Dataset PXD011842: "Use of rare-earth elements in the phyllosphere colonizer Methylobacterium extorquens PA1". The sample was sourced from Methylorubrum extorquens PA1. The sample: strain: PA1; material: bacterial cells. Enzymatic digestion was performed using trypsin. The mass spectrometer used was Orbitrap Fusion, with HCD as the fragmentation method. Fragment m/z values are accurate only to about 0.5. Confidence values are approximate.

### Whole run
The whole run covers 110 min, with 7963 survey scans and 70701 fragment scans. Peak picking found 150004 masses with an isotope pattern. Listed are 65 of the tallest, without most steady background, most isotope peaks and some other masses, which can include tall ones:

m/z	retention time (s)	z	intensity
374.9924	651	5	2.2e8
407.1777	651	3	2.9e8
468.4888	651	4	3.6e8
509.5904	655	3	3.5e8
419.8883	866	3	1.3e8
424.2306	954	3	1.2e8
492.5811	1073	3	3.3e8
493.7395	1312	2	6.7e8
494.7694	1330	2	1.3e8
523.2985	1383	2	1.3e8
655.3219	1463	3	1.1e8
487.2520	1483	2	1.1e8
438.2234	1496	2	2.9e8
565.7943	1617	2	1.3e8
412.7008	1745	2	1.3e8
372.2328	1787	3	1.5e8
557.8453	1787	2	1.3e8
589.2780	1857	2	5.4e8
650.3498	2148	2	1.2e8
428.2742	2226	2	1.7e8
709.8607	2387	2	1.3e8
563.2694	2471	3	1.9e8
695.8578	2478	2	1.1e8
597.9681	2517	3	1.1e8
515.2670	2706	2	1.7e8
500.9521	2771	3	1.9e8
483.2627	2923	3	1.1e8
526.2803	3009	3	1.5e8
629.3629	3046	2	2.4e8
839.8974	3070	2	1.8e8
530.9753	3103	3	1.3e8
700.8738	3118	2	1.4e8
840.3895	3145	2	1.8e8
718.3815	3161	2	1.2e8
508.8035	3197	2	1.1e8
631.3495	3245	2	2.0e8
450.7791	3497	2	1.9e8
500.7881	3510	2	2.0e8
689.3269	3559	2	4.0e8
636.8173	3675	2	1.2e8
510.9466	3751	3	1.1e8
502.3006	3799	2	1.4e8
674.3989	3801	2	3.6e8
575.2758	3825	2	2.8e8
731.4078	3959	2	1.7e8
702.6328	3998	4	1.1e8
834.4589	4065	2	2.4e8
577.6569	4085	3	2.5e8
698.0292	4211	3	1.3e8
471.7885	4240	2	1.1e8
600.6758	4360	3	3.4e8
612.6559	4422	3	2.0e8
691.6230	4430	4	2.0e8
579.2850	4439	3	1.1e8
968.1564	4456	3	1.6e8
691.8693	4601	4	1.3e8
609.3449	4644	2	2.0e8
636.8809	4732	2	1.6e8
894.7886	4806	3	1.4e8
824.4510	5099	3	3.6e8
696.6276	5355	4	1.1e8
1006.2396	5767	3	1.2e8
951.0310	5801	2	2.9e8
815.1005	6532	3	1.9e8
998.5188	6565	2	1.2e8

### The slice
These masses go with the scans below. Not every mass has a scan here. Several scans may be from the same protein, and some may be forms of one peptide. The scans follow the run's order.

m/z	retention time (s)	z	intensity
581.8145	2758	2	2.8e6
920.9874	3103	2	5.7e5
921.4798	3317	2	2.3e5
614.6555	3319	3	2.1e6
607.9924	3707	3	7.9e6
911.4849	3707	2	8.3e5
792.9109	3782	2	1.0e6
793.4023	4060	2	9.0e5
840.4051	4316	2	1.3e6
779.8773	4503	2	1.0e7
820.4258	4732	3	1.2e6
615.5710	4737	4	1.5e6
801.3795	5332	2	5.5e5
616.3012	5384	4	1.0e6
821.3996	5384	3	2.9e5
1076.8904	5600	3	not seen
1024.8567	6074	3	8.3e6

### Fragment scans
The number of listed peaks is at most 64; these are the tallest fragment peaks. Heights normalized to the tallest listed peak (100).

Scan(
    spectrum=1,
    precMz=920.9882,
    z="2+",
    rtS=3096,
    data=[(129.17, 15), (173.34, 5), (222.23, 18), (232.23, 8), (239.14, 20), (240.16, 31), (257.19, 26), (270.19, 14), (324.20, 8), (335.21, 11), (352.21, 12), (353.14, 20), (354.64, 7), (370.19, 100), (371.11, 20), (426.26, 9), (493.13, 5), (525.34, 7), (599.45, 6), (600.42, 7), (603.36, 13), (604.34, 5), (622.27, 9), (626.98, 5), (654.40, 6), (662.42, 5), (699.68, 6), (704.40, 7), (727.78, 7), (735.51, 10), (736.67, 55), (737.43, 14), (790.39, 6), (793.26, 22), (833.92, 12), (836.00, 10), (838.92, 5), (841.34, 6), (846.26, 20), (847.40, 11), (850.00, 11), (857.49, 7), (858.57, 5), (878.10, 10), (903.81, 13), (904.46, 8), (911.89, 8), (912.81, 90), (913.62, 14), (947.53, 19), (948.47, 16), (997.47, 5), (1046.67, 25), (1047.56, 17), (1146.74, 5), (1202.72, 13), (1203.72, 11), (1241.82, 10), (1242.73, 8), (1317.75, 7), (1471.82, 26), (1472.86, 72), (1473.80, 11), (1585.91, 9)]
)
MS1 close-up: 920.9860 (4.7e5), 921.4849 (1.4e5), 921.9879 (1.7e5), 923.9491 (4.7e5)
Top candidate: QKIPGDGVVTGWGTVNGR
Confidence in the match: secure, 99%
Protein: Propionyl-CoA carboxylase beta chain (BK022_03445, A0A1S1P9U8, Methylorubrum extorquens)
Assignments: [(232.23, "y2"), (603.36, "y6"), (947.53, "y9"), (1046.67, "y10"), (1202.72, "y12"), (1317.75, "y13"), (1471.82, "y15"), (736.67, "y15++"), (793.26, "y16++"), (257.19, "b2"), (370.19, "b3"), (239.14, "b2-H2O"), (240.16, "b2-NH3"), (352.21, "b3-H2O"), (353.14, "b3-NH3"), (622.27, "b6-NH3"), (911.89, "precursor-H2O++"), (371.11, "b3 iso1"), (604.34, "y6 iso1"), (1047.56, "y10 iso1"), (1203.72, "y12 iso1")]

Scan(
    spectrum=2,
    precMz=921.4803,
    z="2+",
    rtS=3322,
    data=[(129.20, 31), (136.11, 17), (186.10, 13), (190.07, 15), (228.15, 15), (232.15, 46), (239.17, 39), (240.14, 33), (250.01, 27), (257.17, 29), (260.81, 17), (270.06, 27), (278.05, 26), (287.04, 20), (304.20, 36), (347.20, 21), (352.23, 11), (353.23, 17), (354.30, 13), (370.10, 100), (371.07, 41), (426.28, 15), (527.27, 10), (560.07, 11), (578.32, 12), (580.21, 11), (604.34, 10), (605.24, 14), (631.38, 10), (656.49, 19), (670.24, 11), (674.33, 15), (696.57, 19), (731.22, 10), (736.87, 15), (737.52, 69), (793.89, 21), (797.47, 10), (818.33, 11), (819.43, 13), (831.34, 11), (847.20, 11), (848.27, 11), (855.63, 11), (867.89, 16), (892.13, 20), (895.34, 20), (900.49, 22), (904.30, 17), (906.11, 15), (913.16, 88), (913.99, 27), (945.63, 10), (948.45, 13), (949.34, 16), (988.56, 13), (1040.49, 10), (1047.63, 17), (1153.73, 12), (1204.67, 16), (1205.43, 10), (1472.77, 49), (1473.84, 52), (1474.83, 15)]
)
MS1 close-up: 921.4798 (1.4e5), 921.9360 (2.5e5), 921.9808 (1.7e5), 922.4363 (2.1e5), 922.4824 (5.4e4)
Relative to scan 1, the neutral mass is about 0.98 Da heavier. Recurring here: scan 1's b2, b3, y2 and y15++.
Top candidate: QKIPGDGVVTGWGTVN[Deamidated]GR
Confidence in the match: secure, 99%
Protein: Propionyl-CoA carboxylase beta chain (BK022_03445, A0A1S1P9U8, Methylorubrum extorquens)
Assignments: [(232.15, "y2"), (347.20, "y3"), (604.34, "y6"), (948.45, "y9"), (1047.63, "y10"), (1472.77, "y15"), (736.87, "y15++"), (257.17, "b2"), (370.10, "b3"), (239.17, "b2-H2O"), (352.23, "b3-H2O"), (353.23, "b3-NH3"), (1473.84, "y15 iso1")]

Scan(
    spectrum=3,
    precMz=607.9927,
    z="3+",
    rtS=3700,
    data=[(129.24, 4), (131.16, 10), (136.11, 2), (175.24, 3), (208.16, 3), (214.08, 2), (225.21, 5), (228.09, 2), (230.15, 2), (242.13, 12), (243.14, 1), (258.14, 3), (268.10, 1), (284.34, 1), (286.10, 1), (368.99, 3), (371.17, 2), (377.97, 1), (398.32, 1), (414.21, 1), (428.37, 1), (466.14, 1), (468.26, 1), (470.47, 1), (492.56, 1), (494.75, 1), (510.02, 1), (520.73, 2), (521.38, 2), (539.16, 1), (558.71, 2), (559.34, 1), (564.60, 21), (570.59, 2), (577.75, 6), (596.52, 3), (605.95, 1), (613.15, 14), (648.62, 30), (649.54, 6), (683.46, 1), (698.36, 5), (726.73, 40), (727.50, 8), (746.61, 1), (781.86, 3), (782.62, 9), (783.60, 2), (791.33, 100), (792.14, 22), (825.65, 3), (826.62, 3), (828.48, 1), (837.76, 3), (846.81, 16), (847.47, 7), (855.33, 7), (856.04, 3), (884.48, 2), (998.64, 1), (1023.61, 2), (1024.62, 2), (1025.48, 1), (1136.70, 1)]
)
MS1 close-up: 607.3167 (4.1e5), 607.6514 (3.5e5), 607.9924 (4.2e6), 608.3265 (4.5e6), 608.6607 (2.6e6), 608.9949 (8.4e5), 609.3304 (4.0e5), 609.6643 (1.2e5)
Top candidate: IQEGVAALGGYGEVFRR
Confidence in the match: secure, 99%
Protein: Propionyl-CoA carboxylase beta chain (BK022_03445, A0A1S1P9U8, Methylorubrum extorquens)
Assignments: [(175.24, "y1"), (613.15, "y11++"), (648.62, "y12++"), (698.36, "y13++"), (726.73, "y14++"), (791.33, "y15++"), (855.33, "y16++"), (242.13, "b2"), (371.17, "b3"), (782.62, "b8"), (1023.61, "y9-NH3"), (564.60, "y16-H2O+++"), (225.21, "b2-NH3"), (783.60, "b8 iso1")]

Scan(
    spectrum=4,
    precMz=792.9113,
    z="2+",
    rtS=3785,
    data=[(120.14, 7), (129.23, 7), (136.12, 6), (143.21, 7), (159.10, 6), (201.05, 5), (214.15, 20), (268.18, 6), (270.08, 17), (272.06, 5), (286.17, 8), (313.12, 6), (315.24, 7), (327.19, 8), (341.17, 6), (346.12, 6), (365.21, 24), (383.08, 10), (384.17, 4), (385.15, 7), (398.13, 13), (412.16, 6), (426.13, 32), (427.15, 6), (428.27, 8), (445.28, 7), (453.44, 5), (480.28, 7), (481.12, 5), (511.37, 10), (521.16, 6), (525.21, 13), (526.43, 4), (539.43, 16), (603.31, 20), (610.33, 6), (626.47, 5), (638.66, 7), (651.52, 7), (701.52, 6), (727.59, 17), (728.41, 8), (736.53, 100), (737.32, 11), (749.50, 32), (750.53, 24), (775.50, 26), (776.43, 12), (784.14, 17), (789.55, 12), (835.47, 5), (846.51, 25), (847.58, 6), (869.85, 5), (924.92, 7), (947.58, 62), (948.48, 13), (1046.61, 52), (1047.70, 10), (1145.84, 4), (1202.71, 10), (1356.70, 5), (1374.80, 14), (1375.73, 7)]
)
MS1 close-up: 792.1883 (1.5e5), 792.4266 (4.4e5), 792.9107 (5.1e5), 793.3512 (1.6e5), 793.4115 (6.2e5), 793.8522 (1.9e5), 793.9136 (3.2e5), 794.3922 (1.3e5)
Compared with scan 1, this peptide measures about 256.15 Da lighter. Shared peaks include scan 1's y6, y9, y10, y12 and y15++.
Top candidate: IPGDGVVTGWGTVNGR
Confidence in the match: secure, 99%
Protein: Propionyl-CoA carboxylase beta chain (BK022_03445, A0A1S1P9U8, Methylorubrum extorquens)
Assignments: [(346.12, "y3"), (445.28, "y4"), (603.31, "y6"), (789.55, "y7"), (846.51, "y8"), (947.58, "y9"), (1046.61, "y10"), (1202.71, "y12"), (1374.80, "y14"), (736.53, "y15++"), (268.18, "b3"), (383.08, "b4"), (539.43, "b6"), (214.15, "y2-H2O"), (428.27, "y4-NH3"), (1356.70, "y14-H2O"), (727.59, "y15-H2O++"), (365.21, "b4-H2O"), (511.37, "a6"), (784.14, "precursor-H2O++"), (159.10, "Imm-W"), (847.58, "y8 iso1"), (948.48, "y9 iso1"), (1047.70, "y10 iso1"), (1375.73, "y14 iso1")]

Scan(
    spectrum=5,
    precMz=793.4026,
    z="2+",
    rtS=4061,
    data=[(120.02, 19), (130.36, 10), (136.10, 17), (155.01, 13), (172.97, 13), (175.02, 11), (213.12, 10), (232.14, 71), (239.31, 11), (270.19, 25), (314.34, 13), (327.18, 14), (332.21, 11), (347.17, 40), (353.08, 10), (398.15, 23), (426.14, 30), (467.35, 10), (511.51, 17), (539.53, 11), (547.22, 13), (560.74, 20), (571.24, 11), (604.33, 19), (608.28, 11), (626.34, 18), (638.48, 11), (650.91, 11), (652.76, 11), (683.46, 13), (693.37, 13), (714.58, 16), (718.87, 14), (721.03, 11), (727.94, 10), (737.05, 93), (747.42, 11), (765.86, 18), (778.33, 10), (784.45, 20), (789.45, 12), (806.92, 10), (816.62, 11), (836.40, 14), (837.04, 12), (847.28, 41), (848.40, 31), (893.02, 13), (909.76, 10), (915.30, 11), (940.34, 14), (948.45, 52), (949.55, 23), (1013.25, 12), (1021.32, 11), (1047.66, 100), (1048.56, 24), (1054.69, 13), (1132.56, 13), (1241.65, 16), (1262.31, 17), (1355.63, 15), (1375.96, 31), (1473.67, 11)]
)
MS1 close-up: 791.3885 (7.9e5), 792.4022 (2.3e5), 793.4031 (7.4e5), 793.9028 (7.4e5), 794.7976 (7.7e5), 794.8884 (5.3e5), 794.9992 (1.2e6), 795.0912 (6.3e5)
Relative to scan 2, this peptide measures about 256.16 Da lighter. Recurring here: scan 2's y2, y3, y6, y9, y10 and y15++.
Top candidate: IPGDGVVTGWGTVN[Deamidated]GR
Confidence in the match: secure, 99%
Protein: Propionyl-CoA carboxylase beta chain (BK022_03445, A0A1S1P9U8, Methylorubrum extorquens)
Assignments: [(175.02, "y1"), (232.14, "y2"), (347.17, "y3"), (547.22, "y5"), (604.33, "y6"), (847.28, "y8"), (948.45, "y9"), (1047.66, "y10"), (737.05, "y15++"), (638.48, "b7"), (778.33, "b9-H2O"), (784.45, "precursor-H2O++"), (949.55, "y9 iso1"), (1048.56, "y10 iso1")]

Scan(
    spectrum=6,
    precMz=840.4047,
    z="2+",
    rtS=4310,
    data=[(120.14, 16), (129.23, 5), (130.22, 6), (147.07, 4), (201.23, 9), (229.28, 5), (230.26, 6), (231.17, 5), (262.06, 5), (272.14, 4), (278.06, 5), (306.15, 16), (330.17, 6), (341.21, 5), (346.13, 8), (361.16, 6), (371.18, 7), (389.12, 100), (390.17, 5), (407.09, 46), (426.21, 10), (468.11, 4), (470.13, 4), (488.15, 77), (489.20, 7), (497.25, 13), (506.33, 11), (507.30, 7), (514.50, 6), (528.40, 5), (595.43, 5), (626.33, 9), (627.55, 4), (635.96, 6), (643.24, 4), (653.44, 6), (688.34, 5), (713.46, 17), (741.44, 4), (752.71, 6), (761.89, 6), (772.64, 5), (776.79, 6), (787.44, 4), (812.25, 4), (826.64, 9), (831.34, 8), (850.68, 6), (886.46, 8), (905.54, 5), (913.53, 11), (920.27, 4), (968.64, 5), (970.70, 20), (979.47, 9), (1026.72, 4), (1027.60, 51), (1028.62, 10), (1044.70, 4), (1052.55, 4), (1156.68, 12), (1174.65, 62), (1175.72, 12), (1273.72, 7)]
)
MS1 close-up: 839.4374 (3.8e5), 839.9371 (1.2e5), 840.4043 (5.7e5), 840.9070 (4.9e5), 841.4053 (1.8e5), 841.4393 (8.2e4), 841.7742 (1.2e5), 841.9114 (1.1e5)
Top candidate: [Carbamyl]-DFTVFGGSLSEAHAAK
Confidence in the match: favoured, 75%
Competing matches: anything else (outside chance, 25%)
Protein: Propionyl-CoA carboxylase beta chain (BK022_03445, A0A1S1P9U8, Methylorubrum extorquens), if the peptide is right
Assignments: [(147.07, "y1"), (426.21, "y4"), (497.25, "y5"), (626.33, "y6"), (713.46, "y7"), (826.64, "y8"), (913.53, "y9"), (970.70, "y10"), (1027.60, "y11"), (514.50, "y11++"), (1174.65, "y12"), (1273.72, "y13"), (306.15, "b2"), (407.09, "b3"), (506.33, "b4"), (653.44, "b5"), (129.23, "y1-H2O"), (130.22, "y1-NH3"), (201.23, "y2-NH3"), (272.14, "y3-NH3"), (1156.68, "y12-H2O"), (389.12, "b3-H2O"), (488.15, "b4-H2O"), (831.34, "precursor-H2O++"), (120.14, "Imm-F"), (489.20, "b4-H2O iso1"), (1028.62, "y11 iso1"), (1175.72, "y12 iso1")]

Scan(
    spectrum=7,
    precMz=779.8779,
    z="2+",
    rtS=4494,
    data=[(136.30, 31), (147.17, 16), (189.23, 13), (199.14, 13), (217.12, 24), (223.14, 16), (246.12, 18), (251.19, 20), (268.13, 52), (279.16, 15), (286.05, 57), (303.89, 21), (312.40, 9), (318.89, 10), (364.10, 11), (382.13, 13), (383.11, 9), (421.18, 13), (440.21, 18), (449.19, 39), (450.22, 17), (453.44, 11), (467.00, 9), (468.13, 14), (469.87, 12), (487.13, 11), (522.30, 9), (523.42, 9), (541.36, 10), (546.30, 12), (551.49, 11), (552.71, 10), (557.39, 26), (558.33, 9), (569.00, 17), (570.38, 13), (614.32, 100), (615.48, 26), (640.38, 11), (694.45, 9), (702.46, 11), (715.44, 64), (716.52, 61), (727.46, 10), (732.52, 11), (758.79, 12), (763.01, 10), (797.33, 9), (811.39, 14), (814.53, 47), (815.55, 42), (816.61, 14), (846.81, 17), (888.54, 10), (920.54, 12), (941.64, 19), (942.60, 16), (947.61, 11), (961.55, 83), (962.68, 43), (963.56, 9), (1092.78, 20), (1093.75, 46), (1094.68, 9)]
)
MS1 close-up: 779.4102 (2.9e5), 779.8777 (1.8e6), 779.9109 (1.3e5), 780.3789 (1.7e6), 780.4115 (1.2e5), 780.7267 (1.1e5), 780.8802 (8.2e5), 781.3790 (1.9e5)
Top candidate: DTSYMFVTGPDVVK
Confidence in the match: secure, 99%
Protein: Propionyl-CoA carboxylase beta chain (BK022_03445, A0A1S1P9U8, Methylorubrum extorquens)
Assignments: [(147.17, "y1"), (246.12, "y2"), (557.39, "y5"), (614.32, "y6"), (715.44, "y7"), (814.53, "y8"), (961.55, "y9"), (217.12, "b2"), (199.14, "b2-H2O"), (286.05, "b3-H2O"), (449.19, "b4-H2O"), (136.30, "Imm-Y"), (558.33, "y5 iso1"), (615.48, "y6 iso1"), (962.68, "y9 iso1")]

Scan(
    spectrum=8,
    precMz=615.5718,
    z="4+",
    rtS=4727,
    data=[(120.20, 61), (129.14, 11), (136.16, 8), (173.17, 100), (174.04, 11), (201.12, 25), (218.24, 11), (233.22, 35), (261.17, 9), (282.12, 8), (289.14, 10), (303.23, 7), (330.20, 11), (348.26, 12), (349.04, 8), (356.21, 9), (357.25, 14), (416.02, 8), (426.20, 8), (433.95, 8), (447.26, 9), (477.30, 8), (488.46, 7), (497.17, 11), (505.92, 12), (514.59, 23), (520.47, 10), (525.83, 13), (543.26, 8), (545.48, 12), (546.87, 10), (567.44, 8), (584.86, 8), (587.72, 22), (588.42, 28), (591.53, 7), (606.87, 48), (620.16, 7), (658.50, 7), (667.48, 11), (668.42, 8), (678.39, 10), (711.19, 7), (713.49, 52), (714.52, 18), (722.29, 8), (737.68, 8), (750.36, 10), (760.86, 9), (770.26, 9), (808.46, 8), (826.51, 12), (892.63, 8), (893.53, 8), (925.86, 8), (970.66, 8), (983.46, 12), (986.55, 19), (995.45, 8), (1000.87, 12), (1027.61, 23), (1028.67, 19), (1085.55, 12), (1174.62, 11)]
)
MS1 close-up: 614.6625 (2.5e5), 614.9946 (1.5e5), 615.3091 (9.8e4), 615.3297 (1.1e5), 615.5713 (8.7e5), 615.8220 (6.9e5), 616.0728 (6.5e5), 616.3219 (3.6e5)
Top candidate: TVFLFSKDFTVFGGSLSEAHAAK
Confidence in the match: secure, 99%
Protein: Propionyl-CoA carboxylase beta chain (BK022_03445, A0A1S1P9U8, Methylorubrum extorquens)
Assignments: [(218.24, "y2"), (289.14, "y3"), (426.20, "y4"), (713.49, "y7"), (357.25, "y7++"), (826.51, "y8"), (970.66, "y10"), (1027.61, "y11"), (514.59, "y11++"), (1174.62, "y12"), (587.72, "y12++"), (201.12, "b2"), (348.26, "b3"), (1085.55, "b9"), (543.26, "b9++"), (129.14, "y1-H2O"), (330.20, "b3-H2O"), (173.17, "a2"), (667.48, "a6 or y19+++"), (808.46, "y8-H2O or b15-H2O++"), (120.20, "Imm-F"), (714.52, "y7 iso1")]

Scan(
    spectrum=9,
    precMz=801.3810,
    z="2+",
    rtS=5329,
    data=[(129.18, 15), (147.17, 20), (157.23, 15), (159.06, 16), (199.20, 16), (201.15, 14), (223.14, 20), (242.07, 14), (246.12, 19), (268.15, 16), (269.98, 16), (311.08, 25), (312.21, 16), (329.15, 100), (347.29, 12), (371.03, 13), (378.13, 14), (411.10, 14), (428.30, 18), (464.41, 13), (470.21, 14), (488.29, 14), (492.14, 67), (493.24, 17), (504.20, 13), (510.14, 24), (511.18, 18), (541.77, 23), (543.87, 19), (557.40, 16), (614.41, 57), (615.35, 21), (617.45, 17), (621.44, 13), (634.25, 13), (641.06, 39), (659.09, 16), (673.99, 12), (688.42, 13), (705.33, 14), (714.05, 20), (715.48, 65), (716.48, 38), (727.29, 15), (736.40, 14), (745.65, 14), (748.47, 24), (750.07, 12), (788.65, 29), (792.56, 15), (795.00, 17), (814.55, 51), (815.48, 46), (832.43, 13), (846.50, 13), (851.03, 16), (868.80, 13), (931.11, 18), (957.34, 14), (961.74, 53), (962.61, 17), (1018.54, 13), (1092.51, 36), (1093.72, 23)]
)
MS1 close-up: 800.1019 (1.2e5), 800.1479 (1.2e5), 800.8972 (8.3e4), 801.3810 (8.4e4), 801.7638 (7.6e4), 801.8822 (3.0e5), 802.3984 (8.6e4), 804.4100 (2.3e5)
Compared with scan 7, the neutral mass is about 43.01 Da heavier. Shared peaks include scan 7's y1, y2, y5, y6, y7, y8 and y9.
Top candidate: [Carbamyl]-DTSYMFVTGPDVVK
Confidence in the match: probable, 90%
Protein: Propionyl-CoA carboxylase beta chain (BK022_03445, A0A1S1P9U8, Methylorubrum extorquens)
Assignments: [(147.17, "y1"), (246.12, "y2"), (557.40, "y5"), (614.41, "y6"), (715.48, "y7"), (814.55, "y8"), (961.74, "y9"), (1092.51, "y10"), (159.06, "b1"), (347.29, "b3"), (510.14, "b4"), (641.06, "b5"), (129.18, "y1-H2O"), (242.07, "b2-H2O"), (329.15, "b3-H2O"), (492.14, "b4-H2O"), (792.56, "precursor-H2O++"), (493.24, "b4-H2O iso1"), (615.35, "y6 iso1"), (716.48, "y7 iso1"), (962.61, "y9 iso1")]

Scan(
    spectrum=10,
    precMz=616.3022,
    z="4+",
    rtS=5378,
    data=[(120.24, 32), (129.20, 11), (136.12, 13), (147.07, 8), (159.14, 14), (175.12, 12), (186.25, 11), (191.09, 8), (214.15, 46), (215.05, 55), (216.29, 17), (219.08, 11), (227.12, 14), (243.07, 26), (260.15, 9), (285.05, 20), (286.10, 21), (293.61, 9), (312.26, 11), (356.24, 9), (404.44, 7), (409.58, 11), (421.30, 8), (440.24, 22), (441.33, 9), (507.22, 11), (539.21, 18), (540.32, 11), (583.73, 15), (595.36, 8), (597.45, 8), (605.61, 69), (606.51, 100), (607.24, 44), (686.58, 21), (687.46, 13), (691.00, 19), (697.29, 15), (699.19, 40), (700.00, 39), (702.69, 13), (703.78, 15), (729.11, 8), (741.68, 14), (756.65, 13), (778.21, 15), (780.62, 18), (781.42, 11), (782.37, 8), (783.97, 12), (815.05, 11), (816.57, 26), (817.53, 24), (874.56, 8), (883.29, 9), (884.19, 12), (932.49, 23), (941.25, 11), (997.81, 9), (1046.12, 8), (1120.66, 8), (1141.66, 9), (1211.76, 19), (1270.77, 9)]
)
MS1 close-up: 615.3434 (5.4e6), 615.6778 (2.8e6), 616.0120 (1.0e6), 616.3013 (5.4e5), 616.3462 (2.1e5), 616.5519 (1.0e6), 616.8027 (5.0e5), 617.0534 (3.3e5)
Top candidate: IELLLDHGSFEEFDMFVQHR
Confidence in the match: secure, 99%
Protein: Propionyl-CoA carboxylase beta chain (BK022_03445, A0A1S1P9U8, Methylorubrum extorquens)
Assignments: [(175.12, "y1"), (312.26, "y2"), (440.24, "y3"), (539.21, "y4"), (686.58, "y5"), (932.49, "y7"), (815.05, "y13++"), (883.29, "y14++"), (941.25, "y15++"), (997.81, "y16++"), (783.97, "y19+++"), (243.07, "b2"), (356.24, "b3"), (215.05, "a2"), (120.24, "Imm-F"), (441.33, "y3 iso1")]

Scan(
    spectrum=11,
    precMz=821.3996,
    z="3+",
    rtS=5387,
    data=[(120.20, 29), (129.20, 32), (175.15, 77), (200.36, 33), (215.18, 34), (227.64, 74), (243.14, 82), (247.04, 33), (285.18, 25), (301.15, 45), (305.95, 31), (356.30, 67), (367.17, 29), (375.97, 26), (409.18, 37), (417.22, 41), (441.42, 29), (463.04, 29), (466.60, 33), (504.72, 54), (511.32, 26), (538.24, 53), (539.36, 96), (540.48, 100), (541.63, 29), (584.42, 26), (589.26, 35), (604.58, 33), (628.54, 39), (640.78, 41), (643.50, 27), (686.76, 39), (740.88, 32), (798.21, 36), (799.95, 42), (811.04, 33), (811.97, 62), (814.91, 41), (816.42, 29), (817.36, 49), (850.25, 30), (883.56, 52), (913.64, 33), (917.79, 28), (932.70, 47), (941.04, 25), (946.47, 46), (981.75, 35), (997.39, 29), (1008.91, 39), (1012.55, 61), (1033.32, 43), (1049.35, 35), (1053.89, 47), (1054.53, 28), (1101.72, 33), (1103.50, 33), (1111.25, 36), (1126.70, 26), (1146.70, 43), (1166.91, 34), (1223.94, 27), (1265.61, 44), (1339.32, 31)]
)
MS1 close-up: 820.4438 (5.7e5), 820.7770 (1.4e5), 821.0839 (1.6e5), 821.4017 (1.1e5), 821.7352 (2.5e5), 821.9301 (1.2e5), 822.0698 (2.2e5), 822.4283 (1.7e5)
Same neutral mass as scan 10, at another charge and at about the same time. Shared peaks include scan 10's b2, b3, y1, y4, y13++, y14++, y15++ and y16++.
Top candidate: IELLLDHGSFEEFDMFVQHR
Confidence in the match: secure, 99%
Protein: Propionyl-CoA carboxylase beta chain (BK022_03445, A0A1S1P9U8, Methylorubrum extorquens)
Assignments: [(175.15, "y1"), (539.36, "y4"), (817.36, "y6"), (540.48, "y8++"), (814.91, "y13++"), (883.56, "y14++"), (941.04, "y15++"), (997.39, "y16++"), (1053.89, "y17++"), (740.88, "y18+++"), (243.14, "b2"), (356.30, "b3"), (816.42, "b7-H2O"), (215.18, "a2"), (441.42, "a4"), (120.20, "Imm-F")]

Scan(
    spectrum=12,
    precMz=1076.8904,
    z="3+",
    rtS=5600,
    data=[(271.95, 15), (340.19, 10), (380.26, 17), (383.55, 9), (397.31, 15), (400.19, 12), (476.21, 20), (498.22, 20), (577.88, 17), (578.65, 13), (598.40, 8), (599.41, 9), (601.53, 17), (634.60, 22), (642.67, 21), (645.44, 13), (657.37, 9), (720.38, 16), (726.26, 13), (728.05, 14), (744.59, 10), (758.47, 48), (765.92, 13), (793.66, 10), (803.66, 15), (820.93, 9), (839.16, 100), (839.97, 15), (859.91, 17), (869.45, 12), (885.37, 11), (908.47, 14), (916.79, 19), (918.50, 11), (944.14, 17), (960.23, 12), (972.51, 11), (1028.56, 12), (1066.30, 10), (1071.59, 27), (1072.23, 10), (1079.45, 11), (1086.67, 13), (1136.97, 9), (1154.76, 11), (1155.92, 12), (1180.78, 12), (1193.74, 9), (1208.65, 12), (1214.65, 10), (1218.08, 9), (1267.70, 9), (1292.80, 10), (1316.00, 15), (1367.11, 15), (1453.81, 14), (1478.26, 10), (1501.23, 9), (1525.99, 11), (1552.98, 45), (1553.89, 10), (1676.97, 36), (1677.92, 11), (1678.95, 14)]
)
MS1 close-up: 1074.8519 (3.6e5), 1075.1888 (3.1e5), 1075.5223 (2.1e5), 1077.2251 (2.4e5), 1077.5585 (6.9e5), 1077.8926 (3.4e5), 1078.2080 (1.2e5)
Top candidate: RLLDFLPANNIEGVPEIESFDDVNRLDK
Confidence in the match: secure, 99%
Protein: Propionyl-CoA carboxylase beta chain (BK022_03445, A0A1S1P9U8, Methylorubrum extorquens)
Assignments: [(744.59, "y6"), (1208.65, "y10"), (1676.97, "y14"), (839.16, "y14++"), (498.22, "b4"), (758.47, "b6"), (1154.76, "b10"), (577.88, "b10++"), (1267.70, "b11"), (634.60, "b11++"), (1453.81, "b13"), (1552.98, "b14"), (1028.56, "b27+++"), (645.44, "y5 or b5"), (1292.80, "y23++ or b23++"), (1553.89, "b14 iso1"), (1677.92, "y14 iso1")]

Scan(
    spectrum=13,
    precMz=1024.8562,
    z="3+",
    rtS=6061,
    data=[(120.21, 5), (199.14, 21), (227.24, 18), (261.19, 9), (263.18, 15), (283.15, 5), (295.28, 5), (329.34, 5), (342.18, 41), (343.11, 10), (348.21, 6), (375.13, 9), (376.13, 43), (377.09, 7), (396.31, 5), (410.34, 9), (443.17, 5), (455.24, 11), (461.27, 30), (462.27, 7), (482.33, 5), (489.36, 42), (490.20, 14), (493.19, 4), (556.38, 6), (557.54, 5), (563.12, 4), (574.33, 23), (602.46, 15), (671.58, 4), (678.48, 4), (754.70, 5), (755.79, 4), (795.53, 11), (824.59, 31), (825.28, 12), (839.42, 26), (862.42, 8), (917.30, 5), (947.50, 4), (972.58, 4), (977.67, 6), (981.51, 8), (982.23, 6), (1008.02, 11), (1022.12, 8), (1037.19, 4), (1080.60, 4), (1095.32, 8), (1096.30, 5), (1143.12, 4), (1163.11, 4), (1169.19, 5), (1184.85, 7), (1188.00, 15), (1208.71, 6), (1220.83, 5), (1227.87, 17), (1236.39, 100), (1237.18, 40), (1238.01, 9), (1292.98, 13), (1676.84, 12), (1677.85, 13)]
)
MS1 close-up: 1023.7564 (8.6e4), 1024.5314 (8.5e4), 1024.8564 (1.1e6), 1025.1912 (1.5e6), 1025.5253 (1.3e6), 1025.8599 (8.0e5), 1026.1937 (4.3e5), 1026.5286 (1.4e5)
Relative to scan 12, the neutral mass is about 156.10 Da lighter. Recurring here: that scan's y10 and y14. Moved by the same mass: scan 12's b4 to 342.18 (b3 here), b6 to 602.46 (b5 here).
Top candidate: LLDFLPANNIEGVPEIESFDDVNRLDK
Confidence in the match: probable, 90%
Protein: Propionyl-CoA carboxylase beta chain (BK022_03445, A0A1S1P9U8, Methylorubrum extorquens)
Assignments: [(375.13, "y3"), (1208.71, "y10"), (1676.84, "y14"), (917.30, "y16++"), (1095.32, "y19++"), (1188.00, "y21++"), (1236.39, "y22++"), (824.59, "y22+++"), (1292.98, "y23++"), (862.42, "y23+++"), (227.24, "b2"), (342.18, "b3"), (489.36, "b4"), (602.46, "b5"), (972.58, "y17-H2O++"), (1143.12, "y20-H2O++"), (199.14, "a2"), (461.27, "a4"), (574.33, "a5"), (120.21, "Imm-F"), (490.20, "b4 iso1"), (1677.85, "y14 iso1")]

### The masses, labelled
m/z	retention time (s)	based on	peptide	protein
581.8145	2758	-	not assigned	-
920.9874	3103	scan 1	QKIPGDGVVTGWGTVNGR	Propionyl-CoA carboxylase beta chain (A0A1S1P9U8)
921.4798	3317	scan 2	QKIPGDGVVTGWGTVN[Deamidated]GR	Propionyl-CoA carboxylase beta chain (A0A1S1P9U8)
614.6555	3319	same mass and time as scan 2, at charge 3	QKIPGDGVVTGWGTVN[Deamidated]GR	Propionyl-CoA carboxylase beta chain (A0A1S1P9U8)
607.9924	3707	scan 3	IQEGVAALGGYGEVFRR	Propionyl-CoA carboxylase beta chain (A0A1S1P9U8)
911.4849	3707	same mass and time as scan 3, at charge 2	IQEGVAALGGYGEVFRR	Propionyl-CoA carboxylase beta chain (A0A1S1P9U8)
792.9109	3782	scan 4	IPGDGVVTGWGTVNGR	Propionyl-CoA carboxylase beta chain (A0A1S1P9U8)
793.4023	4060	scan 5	IPGDGVVTGWGTVN[Deamidated]GR	Propionyl-CoA carboxylase beta chain (A0A1S1P9U8)
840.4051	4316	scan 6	[Carbamyl]-DFTVFGGSLSEAHAAK (uncertain)	Propionyl-CoA carboxylase beta chain (A0A1S1P9U8), if the peptide is right
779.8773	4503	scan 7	DTSYMFVTGPDVVK	Propionyl-CoA carboxylase beta chain (A0A1S1P9U8)
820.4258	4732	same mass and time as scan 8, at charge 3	TVFLFSKDFTVFGGSLSEAHAAK	Propionyl-CoA carboxylase beta chain (A0A1S1P9U8)
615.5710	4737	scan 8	TVFLFSKDFTVFGGSLSEAHAAK	Propionyl-CoA carboxylase beta chain (A0A1S1P9U8)
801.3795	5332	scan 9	[Carbamyl]-DTSYMFVTGPDVVK	Propionyl-CoA carboxylase beta chain (A0A1S1P9U8)
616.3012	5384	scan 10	IELLLDHGSFEEFDMFVQHR	Propionyl-CoA carboxylase beta chain (A0A1S1P9U8)
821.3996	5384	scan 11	IELLLDHGSFEEFDMFVQHR	Propionyl-CoA carboxylase beta chain (A0A1S1P9U8)
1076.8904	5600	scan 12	RLLDFLPANNIEGVPEIESFDDVNRLDK	Propionyl-CoA carboxylase beta chain (A0A1S1P9U8)
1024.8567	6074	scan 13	LLDFLPANNIEGVPEIESFDDVNRLDK	Propionyl-CoA carboxylase beta chain (A0A1S1P9U8)

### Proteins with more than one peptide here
- Scans 1, 2, 3, 4, 5, 7, 8, 9, 10, 11, 12 and 13: 8 peptides of Propionyl-CoA carboxylase beta chain (BK022_03445, A0A1S1P9U8, Methylorubrum extorquens). These scans cover residues 39-58, 67-107, 133-149, 186-199 and 240-267 of its 510 residues. Scan 6 may belong here too.